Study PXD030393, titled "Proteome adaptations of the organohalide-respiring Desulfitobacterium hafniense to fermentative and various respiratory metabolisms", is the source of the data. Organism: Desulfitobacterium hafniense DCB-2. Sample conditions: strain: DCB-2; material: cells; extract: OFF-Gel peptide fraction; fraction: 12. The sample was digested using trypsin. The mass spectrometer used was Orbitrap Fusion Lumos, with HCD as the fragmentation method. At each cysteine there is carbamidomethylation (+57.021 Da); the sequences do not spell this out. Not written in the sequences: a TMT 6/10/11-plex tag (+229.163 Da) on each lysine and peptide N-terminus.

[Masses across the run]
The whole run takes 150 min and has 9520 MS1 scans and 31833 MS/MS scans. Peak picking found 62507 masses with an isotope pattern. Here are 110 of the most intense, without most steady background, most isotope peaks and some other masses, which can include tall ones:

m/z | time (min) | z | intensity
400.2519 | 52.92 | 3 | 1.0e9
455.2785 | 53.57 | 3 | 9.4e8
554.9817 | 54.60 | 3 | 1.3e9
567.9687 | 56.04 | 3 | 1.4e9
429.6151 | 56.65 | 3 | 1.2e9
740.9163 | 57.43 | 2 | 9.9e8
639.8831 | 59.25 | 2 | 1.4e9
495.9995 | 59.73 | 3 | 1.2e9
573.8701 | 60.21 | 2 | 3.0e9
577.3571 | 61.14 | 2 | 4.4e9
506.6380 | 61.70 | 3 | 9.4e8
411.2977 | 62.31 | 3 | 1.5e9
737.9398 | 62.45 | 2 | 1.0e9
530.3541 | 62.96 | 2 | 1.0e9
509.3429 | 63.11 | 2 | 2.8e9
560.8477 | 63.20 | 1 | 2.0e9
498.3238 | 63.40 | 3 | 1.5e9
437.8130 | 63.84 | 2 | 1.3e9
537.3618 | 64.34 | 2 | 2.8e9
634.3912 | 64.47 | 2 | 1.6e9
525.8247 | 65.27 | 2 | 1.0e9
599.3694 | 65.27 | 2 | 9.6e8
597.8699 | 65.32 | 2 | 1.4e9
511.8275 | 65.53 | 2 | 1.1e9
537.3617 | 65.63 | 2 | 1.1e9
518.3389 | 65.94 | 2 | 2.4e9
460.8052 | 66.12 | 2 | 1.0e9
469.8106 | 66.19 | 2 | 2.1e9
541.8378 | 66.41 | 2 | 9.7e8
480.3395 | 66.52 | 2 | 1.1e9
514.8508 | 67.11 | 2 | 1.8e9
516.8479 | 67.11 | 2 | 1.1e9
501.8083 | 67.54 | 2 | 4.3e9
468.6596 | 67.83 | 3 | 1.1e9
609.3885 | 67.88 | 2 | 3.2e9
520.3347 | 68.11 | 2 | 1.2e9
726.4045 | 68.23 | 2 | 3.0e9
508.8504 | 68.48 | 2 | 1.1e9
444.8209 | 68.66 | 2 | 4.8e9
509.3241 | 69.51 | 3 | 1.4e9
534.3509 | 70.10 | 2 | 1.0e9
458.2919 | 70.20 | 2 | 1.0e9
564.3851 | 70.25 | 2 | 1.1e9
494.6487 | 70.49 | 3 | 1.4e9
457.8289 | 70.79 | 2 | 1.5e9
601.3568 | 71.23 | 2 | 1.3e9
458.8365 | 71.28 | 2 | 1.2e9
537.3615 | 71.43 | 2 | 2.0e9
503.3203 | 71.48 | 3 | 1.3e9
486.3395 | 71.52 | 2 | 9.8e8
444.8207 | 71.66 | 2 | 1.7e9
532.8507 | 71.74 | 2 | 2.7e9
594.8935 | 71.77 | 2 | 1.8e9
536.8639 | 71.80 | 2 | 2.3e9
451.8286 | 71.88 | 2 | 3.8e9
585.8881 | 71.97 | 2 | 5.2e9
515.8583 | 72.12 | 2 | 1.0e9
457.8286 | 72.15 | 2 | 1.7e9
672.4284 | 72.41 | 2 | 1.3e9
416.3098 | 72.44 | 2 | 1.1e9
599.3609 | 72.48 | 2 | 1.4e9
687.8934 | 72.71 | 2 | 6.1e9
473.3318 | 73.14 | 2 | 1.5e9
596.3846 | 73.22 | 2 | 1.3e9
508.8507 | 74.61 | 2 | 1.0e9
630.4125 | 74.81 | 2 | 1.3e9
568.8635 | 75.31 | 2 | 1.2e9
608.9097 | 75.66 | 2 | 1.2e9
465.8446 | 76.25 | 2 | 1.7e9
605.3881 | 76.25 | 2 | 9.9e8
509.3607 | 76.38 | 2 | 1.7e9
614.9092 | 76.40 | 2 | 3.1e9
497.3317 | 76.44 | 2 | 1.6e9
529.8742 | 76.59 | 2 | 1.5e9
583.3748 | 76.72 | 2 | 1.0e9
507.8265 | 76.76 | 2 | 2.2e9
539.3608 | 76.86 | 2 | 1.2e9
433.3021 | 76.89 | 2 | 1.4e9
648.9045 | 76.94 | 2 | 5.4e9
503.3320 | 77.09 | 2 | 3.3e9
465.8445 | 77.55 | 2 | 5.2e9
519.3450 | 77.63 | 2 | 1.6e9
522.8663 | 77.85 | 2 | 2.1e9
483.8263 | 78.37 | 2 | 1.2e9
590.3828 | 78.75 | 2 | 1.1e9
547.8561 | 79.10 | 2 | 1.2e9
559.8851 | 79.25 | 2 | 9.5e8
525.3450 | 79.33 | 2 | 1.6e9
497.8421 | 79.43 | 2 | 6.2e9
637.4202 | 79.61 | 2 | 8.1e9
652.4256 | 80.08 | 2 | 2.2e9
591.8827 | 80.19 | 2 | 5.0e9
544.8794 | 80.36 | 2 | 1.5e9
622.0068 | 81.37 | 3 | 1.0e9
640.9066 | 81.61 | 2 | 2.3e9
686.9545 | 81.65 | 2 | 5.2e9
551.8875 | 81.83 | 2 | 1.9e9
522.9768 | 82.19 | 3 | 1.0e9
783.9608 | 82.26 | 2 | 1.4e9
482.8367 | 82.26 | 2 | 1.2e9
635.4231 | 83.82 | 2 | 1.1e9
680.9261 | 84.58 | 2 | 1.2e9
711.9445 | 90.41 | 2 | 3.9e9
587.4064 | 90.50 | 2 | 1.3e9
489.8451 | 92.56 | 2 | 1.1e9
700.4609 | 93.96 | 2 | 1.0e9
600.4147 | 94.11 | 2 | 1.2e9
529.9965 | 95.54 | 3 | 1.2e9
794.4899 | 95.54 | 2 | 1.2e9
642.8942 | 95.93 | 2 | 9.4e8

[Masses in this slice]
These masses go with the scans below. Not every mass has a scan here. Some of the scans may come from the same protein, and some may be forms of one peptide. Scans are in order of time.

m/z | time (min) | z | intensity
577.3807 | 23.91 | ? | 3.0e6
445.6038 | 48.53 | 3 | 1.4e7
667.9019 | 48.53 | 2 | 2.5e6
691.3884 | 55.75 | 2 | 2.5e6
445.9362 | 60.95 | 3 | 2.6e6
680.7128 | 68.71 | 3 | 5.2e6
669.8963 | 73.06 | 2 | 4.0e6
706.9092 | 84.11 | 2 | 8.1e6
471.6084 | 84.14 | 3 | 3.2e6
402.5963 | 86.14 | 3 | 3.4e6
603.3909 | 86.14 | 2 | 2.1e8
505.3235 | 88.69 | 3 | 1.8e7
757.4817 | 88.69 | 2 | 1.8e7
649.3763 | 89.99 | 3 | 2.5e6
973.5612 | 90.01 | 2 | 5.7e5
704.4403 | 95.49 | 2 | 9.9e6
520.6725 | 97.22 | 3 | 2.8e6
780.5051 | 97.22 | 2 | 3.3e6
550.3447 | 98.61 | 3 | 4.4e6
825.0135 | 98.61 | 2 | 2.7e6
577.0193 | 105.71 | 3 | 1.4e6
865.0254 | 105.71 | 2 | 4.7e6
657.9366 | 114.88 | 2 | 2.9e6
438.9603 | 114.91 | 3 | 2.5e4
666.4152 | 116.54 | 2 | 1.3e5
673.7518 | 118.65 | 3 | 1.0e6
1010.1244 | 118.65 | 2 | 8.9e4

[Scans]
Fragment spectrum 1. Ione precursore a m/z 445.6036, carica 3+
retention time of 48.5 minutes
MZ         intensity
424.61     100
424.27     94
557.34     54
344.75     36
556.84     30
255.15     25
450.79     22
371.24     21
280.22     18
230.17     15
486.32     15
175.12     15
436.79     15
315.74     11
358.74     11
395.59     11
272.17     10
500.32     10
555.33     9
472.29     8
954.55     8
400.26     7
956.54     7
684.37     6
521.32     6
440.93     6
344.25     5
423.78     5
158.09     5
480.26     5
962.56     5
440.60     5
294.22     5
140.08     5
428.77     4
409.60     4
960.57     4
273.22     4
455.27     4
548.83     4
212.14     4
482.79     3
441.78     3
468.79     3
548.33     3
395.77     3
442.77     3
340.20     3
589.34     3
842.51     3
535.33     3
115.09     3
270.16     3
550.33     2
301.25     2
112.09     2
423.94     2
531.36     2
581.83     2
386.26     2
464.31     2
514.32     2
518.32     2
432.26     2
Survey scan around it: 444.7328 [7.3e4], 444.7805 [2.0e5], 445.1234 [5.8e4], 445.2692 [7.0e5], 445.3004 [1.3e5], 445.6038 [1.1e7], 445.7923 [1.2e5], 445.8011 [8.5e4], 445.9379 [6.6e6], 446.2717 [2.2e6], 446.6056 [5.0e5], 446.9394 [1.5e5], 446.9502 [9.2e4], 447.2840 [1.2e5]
Peak assignments: 175.12 y1 +R, 272.17 y2 +P, 371.24 y3 +V, 472.29 y4 +T, 294.22 b1++ +K, 358.74 b2++ +E, 432.26 b3++ +M(+15.99), 482.79 b4++ +T, 158.09 y1-NH3, 255.15 y2-NH3, 455.27 y4-NH3, 555.33 y5-CH4SO, 684.37 y6-CH4SO, 424.27 prec-CH4SO+++, 112.09 imm. R-NH3, 230.17 intact tag, 424.61 prec-CH4SO+++ 13C
Proposed sequence: KEM(+15.99)TVPR (almost certain)
Source protein: ABC transporter related (Dhaf_1945, B8FR70)

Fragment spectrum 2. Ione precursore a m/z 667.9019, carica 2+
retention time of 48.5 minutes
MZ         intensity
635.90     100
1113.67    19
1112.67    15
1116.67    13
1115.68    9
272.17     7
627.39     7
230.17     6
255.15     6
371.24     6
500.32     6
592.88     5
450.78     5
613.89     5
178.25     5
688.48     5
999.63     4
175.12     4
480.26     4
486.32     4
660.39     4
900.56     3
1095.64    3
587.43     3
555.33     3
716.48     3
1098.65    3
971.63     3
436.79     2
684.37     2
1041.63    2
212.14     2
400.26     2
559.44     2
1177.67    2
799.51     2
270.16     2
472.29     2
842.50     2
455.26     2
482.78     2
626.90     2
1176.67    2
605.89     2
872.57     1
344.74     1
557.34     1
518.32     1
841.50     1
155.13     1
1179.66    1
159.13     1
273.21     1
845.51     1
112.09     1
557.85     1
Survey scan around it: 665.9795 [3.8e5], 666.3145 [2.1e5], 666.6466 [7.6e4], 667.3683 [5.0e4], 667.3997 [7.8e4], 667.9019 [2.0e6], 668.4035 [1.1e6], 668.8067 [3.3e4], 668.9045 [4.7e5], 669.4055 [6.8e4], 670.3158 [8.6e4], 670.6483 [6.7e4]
The same neutral mass as scan 1, at another charge and at about the same time. The peaks in common include that scan's b4++, y1, y2, y3 and y4.
Peak assignments: 175.12 y1 +R, 272.17 y2 +P, 371.24 y3 +V, 472.29 y4 +T, 587.43 b1 +K, 716.48 b2 +E, 482.78 b4++ +M(+15.99)T, 255.15 y2-NH3, 455.26 y4-NH3, 555.33 y5-CH4SO, 684.37 y6-CH4SO, 799.51 b3-CH4SO, 900.56 b4-CH4SO, 999.63 b5-CH4SO, 559.44 a1, 688.48 a2, 635.90 prec-CH4SO++, 112.09 imm. R-NH3, 230.17 intact tag
Proposed sequence: KEM(+15.99)TVPR (highly likely)
Source protein: ABC transporter related (Dhaf_1945, B8FR70)

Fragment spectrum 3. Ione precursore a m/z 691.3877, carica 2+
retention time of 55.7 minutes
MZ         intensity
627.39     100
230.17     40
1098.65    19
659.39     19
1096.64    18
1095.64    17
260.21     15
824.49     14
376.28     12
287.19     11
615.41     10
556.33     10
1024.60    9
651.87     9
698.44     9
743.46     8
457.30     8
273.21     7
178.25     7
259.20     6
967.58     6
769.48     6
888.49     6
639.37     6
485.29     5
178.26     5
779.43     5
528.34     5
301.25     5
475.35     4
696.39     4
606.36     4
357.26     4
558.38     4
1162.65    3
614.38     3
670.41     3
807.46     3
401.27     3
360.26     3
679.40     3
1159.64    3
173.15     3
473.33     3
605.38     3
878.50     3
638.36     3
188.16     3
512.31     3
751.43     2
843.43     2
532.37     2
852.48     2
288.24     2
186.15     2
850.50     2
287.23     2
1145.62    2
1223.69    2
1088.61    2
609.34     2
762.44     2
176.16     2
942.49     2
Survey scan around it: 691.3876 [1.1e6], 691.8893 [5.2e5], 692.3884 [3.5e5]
Peak assignments: 376.28 y1 +K, 475.35 y2 +V, 679.40 y4 +GM(+15.99), 287.19 b1 +G, 485.29 b3 +PT, 556.33 b4 +A, 558.38 y3-CH4SO, 615.41 y4-CH4SO, 762.44 y5-CH4SO, 639.37 b5-CH4SO, 696.39 b6-CH4SO, 843.43 b7-CH4SO, 942.49 b8-CH4SO, 259.20 a1, 457.30 a3, 528.34 a4, 659.39 prec-CH4SO++, 230.17 intact tag
Proposed sequence: GPTAM(+15.99)GM(+15.99)VK (highly likely)
Source protein: Uncharacterized protein (Dhaf_2612, B8FVC9)

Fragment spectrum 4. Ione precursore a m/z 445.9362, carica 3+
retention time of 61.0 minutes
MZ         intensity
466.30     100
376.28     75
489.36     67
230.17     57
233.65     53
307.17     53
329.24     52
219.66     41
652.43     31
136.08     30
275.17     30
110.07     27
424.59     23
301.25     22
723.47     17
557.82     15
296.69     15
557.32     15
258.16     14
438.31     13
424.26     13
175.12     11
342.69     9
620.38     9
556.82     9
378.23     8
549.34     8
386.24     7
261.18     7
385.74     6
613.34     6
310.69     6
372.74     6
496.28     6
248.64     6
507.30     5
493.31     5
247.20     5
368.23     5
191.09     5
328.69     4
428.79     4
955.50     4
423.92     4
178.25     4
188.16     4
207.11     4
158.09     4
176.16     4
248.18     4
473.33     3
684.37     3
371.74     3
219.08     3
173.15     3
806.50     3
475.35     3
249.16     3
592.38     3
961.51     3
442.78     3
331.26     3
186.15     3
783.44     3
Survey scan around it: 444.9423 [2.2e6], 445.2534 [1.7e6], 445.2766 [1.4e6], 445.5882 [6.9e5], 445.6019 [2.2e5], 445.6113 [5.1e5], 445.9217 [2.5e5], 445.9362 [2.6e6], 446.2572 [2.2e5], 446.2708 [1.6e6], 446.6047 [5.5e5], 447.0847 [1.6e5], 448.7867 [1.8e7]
Peak assignments: 376.28 y1 +K, 489.36 y2 +L, 652.43 y3 +Y, 723.47 y4 +A, 329.24 b1 +V, 466.30 b2 +H, 233.65 b2++, 613.34 b3 +M(+15.99), 307.17 b3++, 684.37 b4 +A, 342.69 b4++, 806.50 y5-CH4SO, 549.34 b3-CH4SO, 620.38 b4-CH4SO, 783.44 b5-CH4SO, 301.25 a1, 438.31 a2, 191.09 internal M(+15.99)A-CO, 219.08 internal M(+15.99)A, 110.07 imm. H, 136.08 imm. Y, 230.17 intact tag
Proposed sequence: VHM(+15.99)AYLK (almost certain)
Source protein: Pseudouridine synthase (Dhaf_4022, B8FT16)

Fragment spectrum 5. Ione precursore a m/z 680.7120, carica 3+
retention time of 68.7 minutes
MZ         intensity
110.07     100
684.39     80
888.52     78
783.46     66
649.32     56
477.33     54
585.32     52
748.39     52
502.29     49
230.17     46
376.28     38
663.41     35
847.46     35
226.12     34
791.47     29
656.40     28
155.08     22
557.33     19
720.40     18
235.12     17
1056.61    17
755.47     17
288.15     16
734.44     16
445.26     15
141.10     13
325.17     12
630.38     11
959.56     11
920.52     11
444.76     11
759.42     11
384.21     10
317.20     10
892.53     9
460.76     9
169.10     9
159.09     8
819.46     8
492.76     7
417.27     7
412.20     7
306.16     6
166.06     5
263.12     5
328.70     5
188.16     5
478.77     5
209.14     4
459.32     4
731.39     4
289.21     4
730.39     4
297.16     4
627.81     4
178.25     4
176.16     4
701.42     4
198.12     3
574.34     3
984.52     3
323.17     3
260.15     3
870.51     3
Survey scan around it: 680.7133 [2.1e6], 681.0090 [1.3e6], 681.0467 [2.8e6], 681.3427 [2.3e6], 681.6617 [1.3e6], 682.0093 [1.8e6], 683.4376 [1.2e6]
Peak assignments: 376.28 y1 +K, 477.33 y2 +T, 663.41 y3 +W, 734.44 y4 +A, 791.47 y5 +G, 888.52 y6 +P, 444.76 y6++, 959.56 y7 +A, 1056.61 y8 +P, 317.20 b1 +S, 445.26 b2 +Q, 502.29 b3 +G, 649.32 b4 +M(+15.99), 748.39 b5 +V, 847.46 b6 +V, 984.52 b7 +H, 492.76 b7++, 459.32 y2-H2O, 870.51 y6-H2O, 585.32 b4-CH4SO, 684.39 b5-CH4SO, 783.46 b6-CH4SO, 920.52 b7-CH4SO, 289.21 a1, 417.27 a2, 720.40 a5, 819.46 a6, 141.10 internal PA-CO, 155.08 internal PG, 169.10 internal PA, 226.12 internal APG, 235.12 internal HP, 297.16 internal APGA, 306.16 internal HPA, 323.17 internal PAPG, 412.20 internal PGAW, 110.07 imm. H, 159.09 imm. W, 230.17 intact tag
Proposed sequence: SQGM(+15.99)VVHPAPGAWTK (almost certain)
Source protein: Pseudouridine synthase (Dhaf_4022, B8FT16)

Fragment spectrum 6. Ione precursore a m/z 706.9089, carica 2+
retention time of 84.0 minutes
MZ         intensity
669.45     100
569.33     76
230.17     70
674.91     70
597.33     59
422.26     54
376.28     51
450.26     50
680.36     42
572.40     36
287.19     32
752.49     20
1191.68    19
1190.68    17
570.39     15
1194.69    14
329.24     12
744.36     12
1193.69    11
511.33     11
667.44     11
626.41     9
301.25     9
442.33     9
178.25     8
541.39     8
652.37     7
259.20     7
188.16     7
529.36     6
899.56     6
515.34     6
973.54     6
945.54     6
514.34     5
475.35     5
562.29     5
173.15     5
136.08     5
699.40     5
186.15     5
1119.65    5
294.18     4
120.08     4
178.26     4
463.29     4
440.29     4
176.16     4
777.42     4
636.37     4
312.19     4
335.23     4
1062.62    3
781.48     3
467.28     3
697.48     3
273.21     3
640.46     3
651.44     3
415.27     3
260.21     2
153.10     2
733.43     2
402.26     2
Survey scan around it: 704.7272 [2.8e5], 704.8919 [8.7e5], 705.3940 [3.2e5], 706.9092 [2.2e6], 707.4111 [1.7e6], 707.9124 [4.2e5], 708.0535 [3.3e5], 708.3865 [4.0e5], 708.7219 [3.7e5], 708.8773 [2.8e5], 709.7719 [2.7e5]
Peak assignments: 376.28 y1 +K, 475.35 y2 +V, 572.40 y3 +P, 669.45 y4 +P, 335.23 y4++, 287.19 b1 +G, 450.26 b2 +Y, 597.33 b3 +F, 744.36 b4 +M(+15.99), 651.44 y4-H2O, 752.49 y5-CH4SO, 899.56 y6-CH4SO, 1062.62 y7-CH4SO, 680.36 b4-CH4SO, 777.42 b5-CH4SO, 973.54 b7-CH4SO, 259.20 a1, 422.26 a2, 569.33 a3, 674.91 prec-CH4SO++, 294.18 internal PPV, 120.08 imm. F, 136.08 imm. Y, 230.17 intact tag
Proposed sequence: GYFM(+15.99)PPVK (almost certain)
Source protein: 2-isopropylmalate synthase (leuA, Q24PE3)

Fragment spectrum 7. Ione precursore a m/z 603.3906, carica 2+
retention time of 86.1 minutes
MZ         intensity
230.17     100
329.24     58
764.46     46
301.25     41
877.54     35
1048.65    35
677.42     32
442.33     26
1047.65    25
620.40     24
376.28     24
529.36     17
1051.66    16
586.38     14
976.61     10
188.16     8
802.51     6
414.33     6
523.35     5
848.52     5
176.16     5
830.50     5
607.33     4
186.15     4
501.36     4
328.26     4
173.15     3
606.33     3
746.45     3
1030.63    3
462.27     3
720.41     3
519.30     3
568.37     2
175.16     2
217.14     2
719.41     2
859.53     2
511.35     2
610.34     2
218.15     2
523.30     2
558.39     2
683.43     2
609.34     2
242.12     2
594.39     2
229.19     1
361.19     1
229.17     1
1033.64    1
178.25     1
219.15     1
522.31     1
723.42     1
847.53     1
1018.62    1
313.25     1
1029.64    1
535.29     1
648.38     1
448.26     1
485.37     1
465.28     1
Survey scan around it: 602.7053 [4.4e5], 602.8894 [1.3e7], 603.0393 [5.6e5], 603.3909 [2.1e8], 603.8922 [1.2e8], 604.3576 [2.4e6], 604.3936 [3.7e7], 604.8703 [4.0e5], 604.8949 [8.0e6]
Peak assignments: 376.28 y1 +K, 523.35 y2 +F, 620.40 y3 +P, 677.42 y4 +G, 764.46 y5 +S, 877.54 y6 +I, 329.24 b1 +V, 442.33 b2 +I, 529.36 b3 +S, 586.38 b4 +G, 683.43 b5 +P, 830.50 b6 +F, 746.45 y5-H2O, 859.53 y6-H2O, 511.35 b3-H2O, 568.37 b4-H2O, 301.25 a1, 414.33 a2, 501.36 a3, 558.39 a4, 802.51 a6, 594.39 prec-H2O++, 242.12 internal SGP, 230.17 intact tag
Proposed sequence: VISGPFK (almost certain)
Source protein: Transcription termination/antitermination protein NusG (nusG, B8G1U9)

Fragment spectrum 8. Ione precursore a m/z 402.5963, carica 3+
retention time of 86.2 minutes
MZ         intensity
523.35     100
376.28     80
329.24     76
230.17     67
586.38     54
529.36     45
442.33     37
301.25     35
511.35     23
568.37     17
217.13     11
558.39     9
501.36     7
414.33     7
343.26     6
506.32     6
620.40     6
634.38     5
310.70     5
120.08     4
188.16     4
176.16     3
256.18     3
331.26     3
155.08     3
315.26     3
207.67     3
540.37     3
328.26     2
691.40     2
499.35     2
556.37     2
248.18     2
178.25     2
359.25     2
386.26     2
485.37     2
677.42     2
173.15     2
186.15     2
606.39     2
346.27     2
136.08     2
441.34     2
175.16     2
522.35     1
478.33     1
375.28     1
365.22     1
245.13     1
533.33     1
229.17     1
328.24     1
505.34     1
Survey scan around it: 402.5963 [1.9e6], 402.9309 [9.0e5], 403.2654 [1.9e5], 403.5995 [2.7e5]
Same neutral mass as scan 7, at another charge and at about the same time. Shared peaks include scan 7's b1, b2, b3, b4, y1, y2, y3 and y4.
Peak assignments: 376.28 y1 +K, 523.35 y2 +F, 620.40 y3 +P, 310.70 y3++, 677.42 y4 +G, 329.24 b1 +V, 442.33 b2 +I, 529.36 b3 +S, 586.38 b4 +G, 359.25 y1-NH3, 505.34 y2-H2O, 506.32 y2-NH3, 511.35 b3-H2O, 568.37 b4-H2O, 301.25 a1, 414.33 a2, 501.36 a3, 558.39 a4, 155.08 internal GP, 217.13 internal PF-CO, 245.13 internal PF, 120.08 imm. F, 230.17 intact tag
Proposed sequence: VISGPFK (almost certain)
Source protein: Transcription termination/antitermination protein NusG (nusG, B8G1U9)

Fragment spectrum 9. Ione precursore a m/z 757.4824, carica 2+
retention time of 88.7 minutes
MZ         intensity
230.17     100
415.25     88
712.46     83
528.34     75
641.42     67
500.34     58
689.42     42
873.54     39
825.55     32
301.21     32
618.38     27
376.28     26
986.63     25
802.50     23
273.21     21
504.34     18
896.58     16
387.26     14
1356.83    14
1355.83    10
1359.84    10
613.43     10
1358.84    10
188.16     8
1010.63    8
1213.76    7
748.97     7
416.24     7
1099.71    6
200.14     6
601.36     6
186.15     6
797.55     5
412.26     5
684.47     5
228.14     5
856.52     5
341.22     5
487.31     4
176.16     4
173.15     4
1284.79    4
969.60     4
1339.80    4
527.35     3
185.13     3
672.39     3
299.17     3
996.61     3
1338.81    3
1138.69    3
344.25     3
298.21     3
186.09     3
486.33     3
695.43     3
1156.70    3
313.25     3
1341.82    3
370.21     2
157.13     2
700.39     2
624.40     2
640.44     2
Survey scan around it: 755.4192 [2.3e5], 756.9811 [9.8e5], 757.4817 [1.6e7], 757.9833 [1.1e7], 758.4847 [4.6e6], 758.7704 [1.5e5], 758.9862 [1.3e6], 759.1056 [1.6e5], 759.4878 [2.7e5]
Peak assignments: 376.28 y1 +K, 504.34 y2 +Q, 618.38 y3 +N, 689.42 y4 +A, 802.50 y5 +I, 873.54 y6 +A, 986.63 y7 +I, 1099.71 y8 +I, 1213.76 y9 +N, 301.21 b1 +A, 415.25 b2 +N, 528.34 b3 +I, 641.42 b4 +I, 712.46 b5 +A, 825.55 b6 +I, 896.58 b7 +A, 1010.63 b8 +N, 1138.69 b9 +Q, 486.33 y2-H2O, 487.31 y2-NH3, 601.36 y3-NH3, 672.39 y4-NH3, 856.52 y6-NH3, 969.60 y7-NH3, 624.40 b4-NH3, 695.43 b5-NH3, 273.21 a1, 387.26 a2, 500.34 a3, 613.43 a4, 684.47 a5, 797.55 a6, 748.97 prec-NH3++, 157.13 internal IA-CO, 185.13 internal IA, 186.09 internal AN, 200.14 internal NI-CO, 228.14 internal NI, 298.21 internal IIA, 299.17 internal IAN, 341.22 internal NII, 370.21 internal AIAN, 412.26 internal NIIA, 230.17 intact tag
Proposed sequence: ANIIAIANQK (almost certain)
Source protein: Sporulation initiation inhibitor protein Soj (Dhaf_4954, B8G0L0)

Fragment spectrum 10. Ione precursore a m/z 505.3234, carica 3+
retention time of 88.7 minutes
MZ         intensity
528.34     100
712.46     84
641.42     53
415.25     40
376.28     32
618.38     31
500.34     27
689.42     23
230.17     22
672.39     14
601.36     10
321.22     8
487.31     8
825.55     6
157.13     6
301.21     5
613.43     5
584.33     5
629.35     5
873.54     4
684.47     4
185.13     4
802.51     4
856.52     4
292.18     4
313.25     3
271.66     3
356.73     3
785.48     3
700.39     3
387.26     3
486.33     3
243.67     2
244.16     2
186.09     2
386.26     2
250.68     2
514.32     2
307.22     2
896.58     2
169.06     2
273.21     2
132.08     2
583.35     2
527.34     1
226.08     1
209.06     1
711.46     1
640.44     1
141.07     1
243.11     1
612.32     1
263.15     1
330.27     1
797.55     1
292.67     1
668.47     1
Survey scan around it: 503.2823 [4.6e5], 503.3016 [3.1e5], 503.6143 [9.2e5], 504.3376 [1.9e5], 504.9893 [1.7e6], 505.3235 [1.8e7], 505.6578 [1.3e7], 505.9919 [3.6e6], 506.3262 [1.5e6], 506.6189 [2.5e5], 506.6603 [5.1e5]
The same neutral mass as scan 9, in a different charge state and at about the same time. Shared peaks include that scan's b5, b6, b7, y1, y3, y4, y5 and y6.
Peak assignments: 376.28 y1 +K, 618.38 y3 +NQ, 689.42 y4 +A, 802.51 y5 +I, 873.54 y6 +A, 301.21 b1 +A, 415.25 b2 +N, 528.34 b3 +I, 641.42 b4 +I, 712.46 b5 +A, 825.55 b6 +I, 896.58 b7 +A, 486.33 y2-H2O, 487.31 y2-NH3, 244.16 y2-NH3++, 601.36 y3-NH3, 672.39 y4-NH3, 785.48 y5-NH3, 856.52 y6-NH3, 273.21 a1, 387.26 a2, 500.34 a3, 613.43 a4, 684.47 a5, 797.55 a6, 157.13 internal IA-CO, 185.13 internal IA, 186.09 internal AN, 243.11 internal NQ, 230.17 intact tag
Proposed sequence: ANIIAIANQK (almost certain)
Source protein: Sporulation initiation inhibitor protein Soj (Dhaf_4954, B8G0L0)

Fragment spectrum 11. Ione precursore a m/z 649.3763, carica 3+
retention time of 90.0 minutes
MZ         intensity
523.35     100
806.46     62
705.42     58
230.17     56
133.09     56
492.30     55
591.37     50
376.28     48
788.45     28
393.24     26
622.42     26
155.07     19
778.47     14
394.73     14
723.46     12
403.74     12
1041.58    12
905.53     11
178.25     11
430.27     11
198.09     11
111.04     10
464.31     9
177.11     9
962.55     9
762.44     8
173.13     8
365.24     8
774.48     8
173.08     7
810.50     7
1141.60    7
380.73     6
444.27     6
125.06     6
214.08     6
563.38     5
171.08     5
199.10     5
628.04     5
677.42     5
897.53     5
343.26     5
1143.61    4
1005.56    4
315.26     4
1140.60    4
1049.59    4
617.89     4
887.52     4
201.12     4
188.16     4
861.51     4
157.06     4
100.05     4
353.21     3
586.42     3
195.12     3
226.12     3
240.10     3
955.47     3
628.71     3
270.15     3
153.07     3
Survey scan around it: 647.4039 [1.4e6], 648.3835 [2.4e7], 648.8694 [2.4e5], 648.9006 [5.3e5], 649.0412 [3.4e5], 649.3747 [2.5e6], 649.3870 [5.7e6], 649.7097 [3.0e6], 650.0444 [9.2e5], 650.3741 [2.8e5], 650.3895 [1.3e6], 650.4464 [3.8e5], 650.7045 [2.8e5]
Peak assignments: 376.28 y1 +K, 523.35 y2 +F, 622.42 y3 +V, 723.46 y4 +T, 810.50 y5 +S, 897.53 y6 +S, 1041.58 y8 +GS, 393.24 b1 +Y, 492.30 b2 +V, 591.37 b3 +V, 705.42 b4 +N, 806.46 b5 +T, 905.53 b6 +V, 962.55 b7 +G, 1049.59 b8 +S, 788.45 b5-H2O, 887.52 b6-H2O, 365.24 a1, 464.31 a2, 563.38 a3, 677.42 a4, 778.47 a5, 173.13 internal TV-CO, 201.12 internal TV, 230.17 intact tag
Proposed sequence: YVVNTVGSSSTVFK (almost certain)
Source protein: Uncharacterized protein (Dhaf_1093, B8FZS9)

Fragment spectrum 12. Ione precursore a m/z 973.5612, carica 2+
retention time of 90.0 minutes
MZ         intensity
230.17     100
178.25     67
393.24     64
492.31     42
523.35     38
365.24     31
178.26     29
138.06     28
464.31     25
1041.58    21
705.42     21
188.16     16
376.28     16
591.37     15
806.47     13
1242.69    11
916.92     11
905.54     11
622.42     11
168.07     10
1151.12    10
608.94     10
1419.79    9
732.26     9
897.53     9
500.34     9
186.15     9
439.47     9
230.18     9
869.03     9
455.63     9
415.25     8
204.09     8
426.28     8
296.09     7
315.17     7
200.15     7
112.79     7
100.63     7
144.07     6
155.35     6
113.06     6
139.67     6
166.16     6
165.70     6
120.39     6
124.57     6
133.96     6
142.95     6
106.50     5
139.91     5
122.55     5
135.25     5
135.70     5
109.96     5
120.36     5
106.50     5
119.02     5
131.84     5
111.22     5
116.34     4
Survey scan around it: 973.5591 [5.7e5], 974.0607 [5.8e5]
The same neutral mass as scan 11, at another charge and at about the same time. Recurring here: scan 11's b4, b5, b6, y1, y2, y3, y6 and y8.
Peak assignments: 376.28 y1 +K, 523.35 y2 +F, 622.42 y3 +V, 897.53 y6 +SST, 1041.58 y8 +GS, 393.24 b1 +Y, 492.31 b2 +V, 591.37 b3 +V, 705.42 b4 +N, 806.47 b5 +T, 905.54 b6 +V, 365.24 a1, 464.31 a2, 315.17 internal VNT, 230.17 intact tag
Proposed sequence: YVVNTVGSSSTVFK (almost certain)
Source protein: Uncharacterized protein (Dhaf_1093, B8FZS9)

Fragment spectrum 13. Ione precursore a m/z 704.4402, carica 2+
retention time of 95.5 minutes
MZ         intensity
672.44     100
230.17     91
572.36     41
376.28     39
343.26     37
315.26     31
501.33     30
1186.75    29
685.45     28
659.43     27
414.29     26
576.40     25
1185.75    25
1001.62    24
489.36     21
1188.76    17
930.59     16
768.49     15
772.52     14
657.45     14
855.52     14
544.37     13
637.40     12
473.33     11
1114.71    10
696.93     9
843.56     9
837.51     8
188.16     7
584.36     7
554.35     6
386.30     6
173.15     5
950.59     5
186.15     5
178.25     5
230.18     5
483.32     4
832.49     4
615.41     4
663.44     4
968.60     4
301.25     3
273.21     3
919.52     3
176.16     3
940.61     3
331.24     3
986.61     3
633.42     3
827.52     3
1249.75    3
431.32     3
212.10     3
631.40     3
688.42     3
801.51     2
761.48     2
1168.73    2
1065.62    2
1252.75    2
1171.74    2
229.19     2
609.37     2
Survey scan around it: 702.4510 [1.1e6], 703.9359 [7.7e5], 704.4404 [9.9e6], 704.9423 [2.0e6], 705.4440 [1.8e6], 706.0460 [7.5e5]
Peak assignments: 376.28 y1 +K, 489.36 y2 +I, 576.40 y3 +S, 1065.62 y8, 343.26 b1 +L, 414.29 b2 +A, 501.33 b3 +S, 572.36 b4 +A, 685.45 b5 +L, 832.49 b6 +M(+15.99), 919.52 b7 +S, 659.43 y4-CH4SO, 772.52 y5-CH4SO, 843.56 y6-CH4SO, 930.59 y7-CH4SO, 1001.62 y8-CH4SO, 483.32 b3-H2O, 554.35 b4-H2O, 768.49 b6-CH4SO, 855.52 b7-CH4SO, 968.60 b8-CH4SO, 315.26 a1, 386.30 a2, 473.33 a3, 544.37 a4, 657.45 a5, 672.44 prec-CH4SO++, 230.17 intact tag
Proposed sequence: LASALM(+15.99)SIK (almost certain)
Source protein: Sporulation initiation inhibitor protein Soj (Dhaf_4954, B8G0L0)

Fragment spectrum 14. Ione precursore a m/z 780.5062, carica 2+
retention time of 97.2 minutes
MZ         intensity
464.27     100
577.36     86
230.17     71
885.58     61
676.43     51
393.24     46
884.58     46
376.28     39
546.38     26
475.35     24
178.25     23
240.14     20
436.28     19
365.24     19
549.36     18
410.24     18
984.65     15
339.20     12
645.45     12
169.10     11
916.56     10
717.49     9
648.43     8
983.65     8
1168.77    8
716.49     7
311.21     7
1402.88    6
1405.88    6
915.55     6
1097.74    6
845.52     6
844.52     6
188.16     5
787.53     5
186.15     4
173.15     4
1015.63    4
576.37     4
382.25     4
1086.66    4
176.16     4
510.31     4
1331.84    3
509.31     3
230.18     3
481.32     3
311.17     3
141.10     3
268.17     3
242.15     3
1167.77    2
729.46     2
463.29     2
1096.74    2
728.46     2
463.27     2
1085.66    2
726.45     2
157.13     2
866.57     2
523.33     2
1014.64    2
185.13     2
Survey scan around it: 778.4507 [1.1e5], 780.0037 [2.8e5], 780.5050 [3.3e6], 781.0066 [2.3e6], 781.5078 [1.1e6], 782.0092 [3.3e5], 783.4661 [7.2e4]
Peak assignments: 376.28 y1 +K, 475.35 y2 +V, 546.38 y3 +A, 645.45 y4 +V, 716.49 y5 +A, 787.53 y6 +A, 884.58 y7 +P, 983.65 y8 +V, 1096.74 y9 +I, 1167.77 y10 +A, 393.24 b1 +Y, 464.27 b2 +A, 577.36 b3 +I, 676.43 b4 +V, 844.52 b6 +PA, 915.55 b7 +A, 1085.66 b9 +VA, 365.24 a1, 436.28 a2, 549.36 a3, 648.43 a4, 141.10 internal PA-CO, 157.13 internal AI-CO, 169.10 internal PA, 185.13 internal AI, 240.14 internal PAA, 242.15 internal AAV, 268.17 internal VPA, 339.20 internal VPAA, 410.24 internal PAAVA, 509.31 internal PAAVAV, 230.17 intact tag, 845.52 b6 13C
Proposed sequence: YAIVPAAVAVK (almost certain)
Source protein: Uncharacterized protein (Dhaf_2612, B8FVC9)

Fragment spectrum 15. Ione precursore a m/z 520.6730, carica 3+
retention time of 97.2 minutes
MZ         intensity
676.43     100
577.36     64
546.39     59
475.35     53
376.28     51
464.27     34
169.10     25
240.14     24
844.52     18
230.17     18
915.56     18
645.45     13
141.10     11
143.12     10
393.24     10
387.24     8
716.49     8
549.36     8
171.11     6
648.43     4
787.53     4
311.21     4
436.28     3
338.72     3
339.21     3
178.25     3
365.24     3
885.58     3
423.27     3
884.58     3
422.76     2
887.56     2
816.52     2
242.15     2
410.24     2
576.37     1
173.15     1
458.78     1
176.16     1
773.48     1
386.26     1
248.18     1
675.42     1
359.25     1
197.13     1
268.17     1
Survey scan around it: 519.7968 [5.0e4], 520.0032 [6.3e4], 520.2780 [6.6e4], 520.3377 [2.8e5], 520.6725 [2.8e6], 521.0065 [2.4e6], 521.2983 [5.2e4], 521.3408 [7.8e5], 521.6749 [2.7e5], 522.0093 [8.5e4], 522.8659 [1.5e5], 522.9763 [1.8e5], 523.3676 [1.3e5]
Same neutral mass as scan 14, at another charge and at about the same time. Recurring here: that scan's b7, y1, y2, y3, y4, y5, y6 and y7.
Peak assignments: 376.28 y1 +K, 475.35 y2 +V, 546.39 y3 +A, 645.45 y4 +V, 716.49 y5 +A, 787.53 y6 +A, 884.58 y7 +P, 393.24 b1 +Y, 464.27 b2 +A, 577.36 b3 +I, 676.43 b4 +V, 773.48 b5 +P, 844.52 b6 +A, 915.56 b7 +A, 359.25 y1-NH3, 365.24 a1, 436.28 a2, 549.36 a3, 648.43 a4, 816.52 a6, 887.56 a7, 141.10 internal PA-CO, 143.12 internal AV-CO, 169.10 internal PA, 171.11 internal AV, 197.13 internal VP, 240.14 internal PAA, 242.15 internal AAV, 268.17 internal VPA, 339.21 internal VPAA, 410.24 internal PAAVA, 230.17 intact tag, 885.58 y7 13C
Proposed sequence: YAIVPAAVAVK (almost certain)
Source protein: Uncharacterized protein (Dhaf_2612, B8FVC9)

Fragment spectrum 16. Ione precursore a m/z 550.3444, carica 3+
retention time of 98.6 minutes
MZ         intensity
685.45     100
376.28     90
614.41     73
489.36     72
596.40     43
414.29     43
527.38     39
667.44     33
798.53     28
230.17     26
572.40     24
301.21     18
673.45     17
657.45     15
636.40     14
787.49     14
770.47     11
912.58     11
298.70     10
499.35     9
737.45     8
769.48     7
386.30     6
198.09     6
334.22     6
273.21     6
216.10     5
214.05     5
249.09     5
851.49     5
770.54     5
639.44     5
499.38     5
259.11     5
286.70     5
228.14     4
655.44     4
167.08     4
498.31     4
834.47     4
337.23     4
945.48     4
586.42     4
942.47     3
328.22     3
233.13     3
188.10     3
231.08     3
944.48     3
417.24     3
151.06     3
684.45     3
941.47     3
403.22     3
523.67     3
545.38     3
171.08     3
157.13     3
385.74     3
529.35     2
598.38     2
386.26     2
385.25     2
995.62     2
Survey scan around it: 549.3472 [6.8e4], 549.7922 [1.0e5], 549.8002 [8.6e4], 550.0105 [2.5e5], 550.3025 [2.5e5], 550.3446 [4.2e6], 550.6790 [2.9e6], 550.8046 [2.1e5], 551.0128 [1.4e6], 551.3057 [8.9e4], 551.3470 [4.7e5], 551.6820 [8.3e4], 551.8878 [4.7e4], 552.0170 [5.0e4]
Peak assignments: 376.28 y1 +K, 489.36 y2 +I, 636.40 y3 +M(+15.99), 737.45 y4 +T, 851.49 y5 +N, 301.21 b1 +A, 414.29 b2 +L, 527.38 b3 +I, 614.41 b4 +S, 685.45 b5 +A, 798.53 b6 +I, 912.58 b7 +N, 572.40 y3-CH4SO, 673.45 y4-CH4SO, 787.49 y5-CH4SO, 834.47 y5-NH3, 417.24 y5-H2O++, 596.40 b4-H2O, 667.44 b5-H2O, 995.62 b8-H2O, 273.21 a1, 386.30 a2, 499.38 a3, 586.42 a4, 657.45 a5, 770.54 a6, 188.10 internal NT-CO, 198.09 internal NT-H2O, 216.10 internal NT, 228.14 internal IN, 231.08 internal TM(+15.99)-H2O, 249.09 internal TM(+15.99), 385.25 internal LISA, 230.17 intact tag
Proposed sequence: ALISAINTM(+15.99)IK (almost certain)
Source protein: 2-isopropylmalate synthase (leuA, Q24PE3)

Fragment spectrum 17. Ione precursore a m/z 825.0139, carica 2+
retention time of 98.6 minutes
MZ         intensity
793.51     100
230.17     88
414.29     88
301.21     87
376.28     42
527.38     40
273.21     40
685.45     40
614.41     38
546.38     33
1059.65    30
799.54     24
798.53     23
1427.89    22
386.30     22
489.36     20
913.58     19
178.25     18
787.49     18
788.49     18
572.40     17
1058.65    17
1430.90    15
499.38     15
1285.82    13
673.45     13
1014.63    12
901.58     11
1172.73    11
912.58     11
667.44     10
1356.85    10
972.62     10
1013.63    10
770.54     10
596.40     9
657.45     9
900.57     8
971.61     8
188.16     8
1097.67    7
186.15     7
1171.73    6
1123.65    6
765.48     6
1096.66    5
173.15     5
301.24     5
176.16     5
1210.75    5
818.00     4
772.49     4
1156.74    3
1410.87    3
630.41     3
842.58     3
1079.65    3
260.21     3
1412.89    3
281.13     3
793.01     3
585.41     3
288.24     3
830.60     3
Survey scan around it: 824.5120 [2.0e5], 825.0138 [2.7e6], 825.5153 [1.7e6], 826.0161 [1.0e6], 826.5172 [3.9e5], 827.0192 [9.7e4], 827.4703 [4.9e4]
The same neutral mass as scan 16, in a different charge state and at about the same time. Recurring here: that scan's b2, b3, b4, b5, b6, b7, y1 and y2.
Peak assignments: 376.28 y1 +K, 489.36 y2 +I, 301.21 b1 +A, 414.29 b2 +L, 527.38 b3 +I, 614.41 b4 +S, 685.45 b5 +A, 798.53 b6 +I, 912.58 b7 +N, 1013.63 b8 +T, 572.40 y3-CH4SO, 673.45 y4-CH4SO, 787.49 y5-CH4SO, 900.57 y6-CH4SO, 971.61 y7-CH4SO, 1058.65 y8-CH4SO, 1171.73 y9-CH4SO, 596.40 b4-H2O, 667.44 b5-H2O, 1096.66 b9-CH4SO, 273.21 a1, 386.30 a2, 499.38 a3, 657.45 a5, 770.54 a6, 793.01 prec-CH4SO++, 230.17 intact tag, 788.49 y5-CH4SO 13C, 799.54 b6 13C, 1014.63 b8 13C, 1097.67 b9-CH4SO 13C
Proposed sequence: ALISAINTM(+15.99)IK (almost certain)
Source protein: 2-isopropylmalate synthase (leuA, Q24PE3)

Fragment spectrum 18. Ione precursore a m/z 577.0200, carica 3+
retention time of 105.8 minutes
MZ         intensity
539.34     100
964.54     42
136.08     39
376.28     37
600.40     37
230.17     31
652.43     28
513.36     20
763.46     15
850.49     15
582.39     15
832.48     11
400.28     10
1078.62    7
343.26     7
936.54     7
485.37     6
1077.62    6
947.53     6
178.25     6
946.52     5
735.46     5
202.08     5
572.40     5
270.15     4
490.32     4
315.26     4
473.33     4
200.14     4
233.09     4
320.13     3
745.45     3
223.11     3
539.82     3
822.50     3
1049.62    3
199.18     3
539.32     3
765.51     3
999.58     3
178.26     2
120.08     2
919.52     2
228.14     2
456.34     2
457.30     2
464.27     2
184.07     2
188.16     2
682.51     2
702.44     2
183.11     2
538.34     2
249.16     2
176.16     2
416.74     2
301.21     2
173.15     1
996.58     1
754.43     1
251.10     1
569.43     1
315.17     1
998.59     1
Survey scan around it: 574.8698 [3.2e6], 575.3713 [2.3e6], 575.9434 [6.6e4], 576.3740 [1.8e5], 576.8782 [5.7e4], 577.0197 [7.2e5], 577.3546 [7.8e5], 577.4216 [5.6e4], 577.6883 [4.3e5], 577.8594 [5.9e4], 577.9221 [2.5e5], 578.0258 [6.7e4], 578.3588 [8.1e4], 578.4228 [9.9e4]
Peak assignments: 376.28 y1 +K, 539.34 y2 +Y, 652.43 y3 +I, 765.51 y4 +L, 343.26 b1 +L, 400.28 b2 +G, 513.36 b3 +L, 600.40 b4 +S, 763.46 b5 +Y, 850.49 b6 +S, 964.54 b7 +N, 1077.62 b8 +L, 582.39 b4-H2O, 745.45 b5-H2O, 832.48 b6-H2O, 946.52 b7-H2O, 315.26 a1, 485.37 a3, 572.40 a4, 735.46 a5, 822.50 a6, 936.54 a7, 1049.62 a8, 184.07 internal SN-H2O, 200.14 internal NL-CO, 202.08 internal SN, 223.11 internal SY-CO, 228.14 internal NL, 233.09 internal SY-H2O, 251.10 internal SY, 315.17 internal SNL, 136.08 imm. Y, 230.17 intact tag, 947.53 b7-H2O 13C, 1078.62 b8 13C
Proposed sequence: LGLSYSNLIYK (almost certain)
Source protein: 2-isopropylmalate synthase (leuA, Q24PE3)

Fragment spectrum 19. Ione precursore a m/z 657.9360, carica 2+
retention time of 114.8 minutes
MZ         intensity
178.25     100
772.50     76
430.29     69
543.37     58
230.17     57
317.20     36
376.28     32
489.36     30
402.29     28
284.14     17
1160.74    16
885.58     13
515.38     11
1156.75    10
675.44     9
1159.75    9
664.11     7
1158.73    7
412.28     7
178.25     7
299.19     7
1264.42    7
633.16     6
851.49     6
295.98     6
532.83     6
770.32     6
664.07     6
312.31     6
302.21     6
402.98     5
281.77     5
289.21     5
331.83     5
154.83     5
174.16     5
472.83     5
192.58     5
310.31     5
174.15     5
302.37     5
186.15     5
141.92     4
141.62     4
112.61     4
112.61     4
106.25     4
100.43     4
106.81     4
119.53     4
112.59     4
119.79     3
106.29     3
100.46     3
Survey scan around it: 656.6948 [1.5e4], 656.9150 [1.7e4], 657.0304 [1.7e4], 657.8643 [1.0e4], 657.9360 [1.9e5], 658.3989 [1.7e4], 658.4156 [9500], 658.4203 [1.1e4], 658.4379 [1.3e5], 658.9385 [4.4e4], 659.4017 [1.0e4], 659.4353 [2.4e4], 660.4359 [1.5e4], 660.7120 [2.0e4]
Peak assignments: 376.28 y1 +K, 489.36 y2 +L, 675.44 y3 +W, 772.50 y4 +P, 885.58 y5 +L, 317.20 b1 +S, 430.29 b2 +L, 543.37 b3 +L, 412.28 b2-H2O, 289.21 a1, 402.29 a2, 515.38 a3, 284.14 internal PW, 230.17 intact tag
Proposed sequence: SLLPWLK (almost certain)
Source protein: Precorrin-6y C5,15-methyltransferase (Decarboxylating), CbiE subunit (Dhaf_1296, B8G234)

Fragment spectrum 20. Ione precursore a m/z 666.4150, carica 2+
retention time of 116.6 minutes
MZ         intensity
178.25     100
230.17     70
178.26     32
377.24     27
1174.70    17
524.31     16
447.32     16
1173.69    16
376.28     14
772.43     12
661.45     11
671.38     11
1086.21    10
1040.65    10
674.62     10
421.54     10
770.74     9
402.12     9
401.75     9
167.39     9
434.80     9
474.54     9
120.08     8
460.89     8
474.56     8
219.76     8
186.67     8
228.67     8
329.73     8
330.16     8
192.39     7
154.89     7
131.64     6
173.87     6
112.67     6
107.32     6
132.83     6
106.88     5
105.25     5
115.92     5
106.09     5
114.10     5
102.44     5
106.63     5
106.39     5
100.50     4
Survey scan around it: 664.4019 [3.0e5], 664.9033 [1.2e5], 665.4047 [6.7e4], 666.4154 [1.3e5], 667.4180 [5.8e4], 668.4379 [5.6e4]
Peak assignments: 376.28 y1 +K, 447.32 y2 +A, 661.45 y4 +TL, 377.24 b1 +F, 524.31 b2 +F, 671.38 b3 +F, 772.43 b4 +T, 120.08 imm. F, 230.17 intact tag
Proposed sequence: FFFTLAK (almost certain)
Source protein: histidine kinase (Dhaf_2158, B8FS54)

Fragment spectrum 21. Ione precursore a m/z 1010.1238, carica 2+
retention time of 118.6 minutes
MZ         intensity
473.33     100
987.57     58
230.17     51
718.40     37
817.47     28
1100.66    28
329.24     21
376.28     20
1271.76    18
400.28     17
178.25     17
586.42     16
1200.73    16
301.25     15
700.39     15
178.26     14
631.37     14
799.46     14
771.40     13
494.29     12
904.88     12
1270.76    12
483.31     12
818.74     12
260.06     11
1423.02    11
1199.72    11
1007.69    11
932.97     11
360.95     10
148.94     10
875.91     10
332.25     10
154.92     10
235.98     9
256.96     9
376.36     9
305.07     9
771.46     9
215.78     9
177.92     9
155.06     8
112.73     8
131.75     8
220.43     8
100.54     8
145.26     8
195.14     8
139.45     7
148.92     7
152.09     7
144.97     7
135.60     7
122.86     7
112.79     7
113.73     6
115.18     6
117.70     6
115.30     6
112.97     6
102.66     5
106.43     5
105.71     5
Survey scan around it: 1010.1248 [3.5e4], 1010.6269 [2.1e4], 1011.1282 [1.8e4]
Peak assignments: 376.28 y1 +K, 473.33 y2 +P, 586.42 y3 +I, 329.24 b1 +V, 400.28 b2 +A, 631.37 b5 +SGS, 718.40 b6 +S, 817.47 b7 +V, 987.57 b9 +LG, 1100.66 b10 +I, 1199.72 b11 +V, 1270.76 b12 +A, 700.39 b6-H2O, 799.46 b7-H2O, 301.25 a1, 230.17 intact tag, 1200.73 b11 13C, 1271.76 b12 13C
Proposed sequence: VASGSSVLGIVAYIPK (almost certain)
Source protein: Transcriptional regulator, LysR family (Dhaf_2038, B8FRG0)

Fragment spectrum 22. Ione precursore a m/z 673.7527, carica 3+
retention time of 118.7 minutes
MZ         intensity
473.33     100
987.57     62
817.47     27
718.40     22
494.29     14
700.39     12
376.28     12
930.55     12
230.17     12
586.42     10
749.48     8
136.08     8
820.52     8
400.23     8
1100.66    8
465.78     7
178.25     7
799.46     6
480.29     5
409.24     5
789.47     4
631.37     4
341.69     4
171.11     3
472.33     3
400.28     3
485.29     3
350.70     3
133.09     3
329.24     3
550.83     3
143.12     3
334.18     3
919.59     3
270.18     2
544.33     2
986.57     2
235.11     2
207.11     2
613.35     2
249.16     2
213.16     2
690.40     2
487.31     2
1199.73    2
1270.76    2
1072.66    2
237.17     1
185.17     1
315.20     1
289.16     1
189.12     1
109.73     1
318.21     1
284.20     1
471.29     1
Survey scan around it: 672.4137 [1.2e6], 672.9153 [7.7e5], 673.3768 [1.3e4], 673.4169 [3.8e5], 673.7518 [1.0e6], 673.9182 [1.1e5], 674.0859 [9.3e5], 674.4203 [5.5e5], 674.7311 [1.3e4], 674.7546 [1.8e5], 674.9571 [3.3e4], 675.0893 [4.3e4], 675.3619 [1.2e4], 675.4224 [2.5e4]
Same neutral mass as scan 21, at another charge and at about the same time. Shared peaks include scan 21's b7, b9, b10, b11, b12, y1, y2 and y3.
Peak assignments: 376.28 y1 +K, 473.33 y2 +P, 237.17 y2++, 586.42 y3 +I, 749.48 y4 +Y, 820.52 y5 +A, 919.59 y6 +V, 329.24 b1 +V, 400.28 b2 +A, 487.31 b3 +S, 544.33 b4 +G, 631.37 b5 +S, 718.40 b6 +S, 817.47 b7 +V, 930.55 b8 +L, 987.57 b9 +G, 1100.66 b10 +I, 1199.73 b11 +V, 1270.76 b12 +A, 1072.66 y8-NH3, 613.35 b5-H2O, 700.39 b6-H2O, 799.46 b7-H2O, 690.40 a6, 789.47 a7, 143.12 internal LG-CO, 171.11 internal LG, 185.17 internal VL-CO, 207.11 internal AY-CO, 213.16 internal VL, 235.11 internal AY, 270.18 internal VLG, 284.20 internal LGI, 334.18 internal VAY, 136.08 imm. Y, 230.17 intact tag
Proposed sequence: VASGSSVLGIVAYIPK (almost certain)
Source protein: Transcriptional regulator, LysR family (Dhaf_2038, B8FRG0)

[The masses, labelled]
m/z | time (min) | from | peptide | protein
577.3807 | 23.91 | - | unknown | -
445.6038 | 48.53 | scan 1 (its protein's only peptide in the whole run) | KEM(+15.99)TVPR | ABC transporter related (B8FR70) (rests on one peptide)
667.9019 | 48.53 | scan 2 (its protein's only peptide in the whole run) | KEM(+15.99)TVPR | ABC transporter related (B8FR70) (rests on one peptide)
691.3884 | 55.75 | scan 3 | GPTAM(+15.99)GM(+15.99)VK | Uncharacterized protein (B8FVC9)
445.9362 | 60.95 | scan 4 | VHM(+15.99)AYLK | Pseudouridine synthase (B8FT16)
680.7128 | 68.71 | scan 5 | SQGM(+15.99)VVHPAPGAWTK | Pseudouridine synthase (B8FT16)
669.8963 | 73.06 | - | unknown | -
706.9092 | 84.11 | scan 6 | GYFM(+15.99)PPVK | leuA
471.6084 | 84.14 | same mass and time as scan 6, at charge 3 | GYFM(+15.99)PPVK | leuA
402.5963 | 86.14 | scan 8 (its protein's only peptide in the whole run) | VISGPFK | nusG (rests on one peptide)
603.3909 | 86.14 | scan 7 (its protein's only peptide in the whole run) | VISGPFK | nusG (rests on one peptide)
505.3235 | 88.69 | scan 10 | ANIIAIANQK | Sporulation initiation inhibitor protein Soj (B8G0L0)
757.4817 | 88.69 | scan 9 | ANIIAIANQK | Sporulation initiation inhibitor protein Soj (B8G0L0)
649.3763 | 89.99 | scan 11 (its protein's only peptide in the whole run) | YVVNTVGSSSTVFK | Uncharacterized protein (B8FZS9) (rests on one peptide)
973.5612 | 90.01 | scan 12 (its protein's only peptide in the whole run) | YVVNTVGSSSTVFK | Uncharacterized protein (B8FZS9) (rests on one peptide)
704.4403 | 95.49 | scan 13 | LASALM(+15.99)SIK | Sporulation initiation inhibitor protein Soj (B8G0L0)
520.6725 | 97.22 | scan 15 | YAIVPAAVAVK | Uncharacterized protein (B8FVC9)
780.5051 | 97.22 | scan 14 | YAIVPAAVAVK | Uncharacterized protein (B8FVC9)
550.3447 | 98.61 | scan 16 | ALISAINTM(+15.99)IK | leuA
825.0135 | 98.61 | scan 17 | ALISAINTM(+15.99)IK | leuA
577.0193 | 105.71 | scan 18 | LGLSYSNLIYK | leuA
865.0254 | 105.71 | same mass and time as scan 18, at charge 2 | LGLSYSNLIYK | leuA
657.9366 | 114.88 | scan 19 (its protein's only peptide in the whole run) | SLLPWLK | Precorrin-6y C5,15-methyltransferase (Decarboxylating), CbiE subunit (B8G234) (rests on one peptide)
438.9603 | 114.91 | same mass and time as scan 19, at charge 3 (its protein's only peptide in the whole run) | SLLPWLK | Precorrin-6y C5,15-methyltransferase (Decarboxylating), CbiE subunit (B8G234) (rests on one peptide)
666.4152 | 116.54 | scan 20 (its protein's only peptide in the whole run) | FFFTLAK | histidine kinase (B8FS54) (rests on one peptide)
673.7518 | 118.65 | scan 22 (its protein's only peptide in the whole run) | VASGSSVLGIVAYIPK | Transcriptional regulator, LysR family (B8FRG0) (rests on one peptide)
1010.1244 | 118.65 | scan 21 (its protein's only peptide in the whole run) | VASGSSVLGIVAYIPK | Transcriptional regulator, LysR family (B8FRG0) (rests on one peptide)

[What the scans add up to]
- Scans 3, 14 and 15: 2 peptides of Uncharacterized protein (Dhaf_2612, B8FVC9). These scans cover residues 57-65 and 290-300 of its 347 residues.
- Scans 4 and 5: 2 peptides of Pseudouridine synthase (Dhaf_4022, B8FT16). These scans cover residues 122-136 and 266-272 of its 334 residues.
- Scans 6, 16, 17 and 18: 3 peptides of 2-isopropylmalate synthase (leuA, Q24PE3). These scans cover residues 10-17, 490-500 and 542-552 of its 557 residues.
- Scans 9, 10 and 13: 2 peptides of Sporulation initiation inhibitor protein Soj (Dhaf_4954, B8G0L0). These scans cover residues 2-11 and 108-116 of its 253 residues.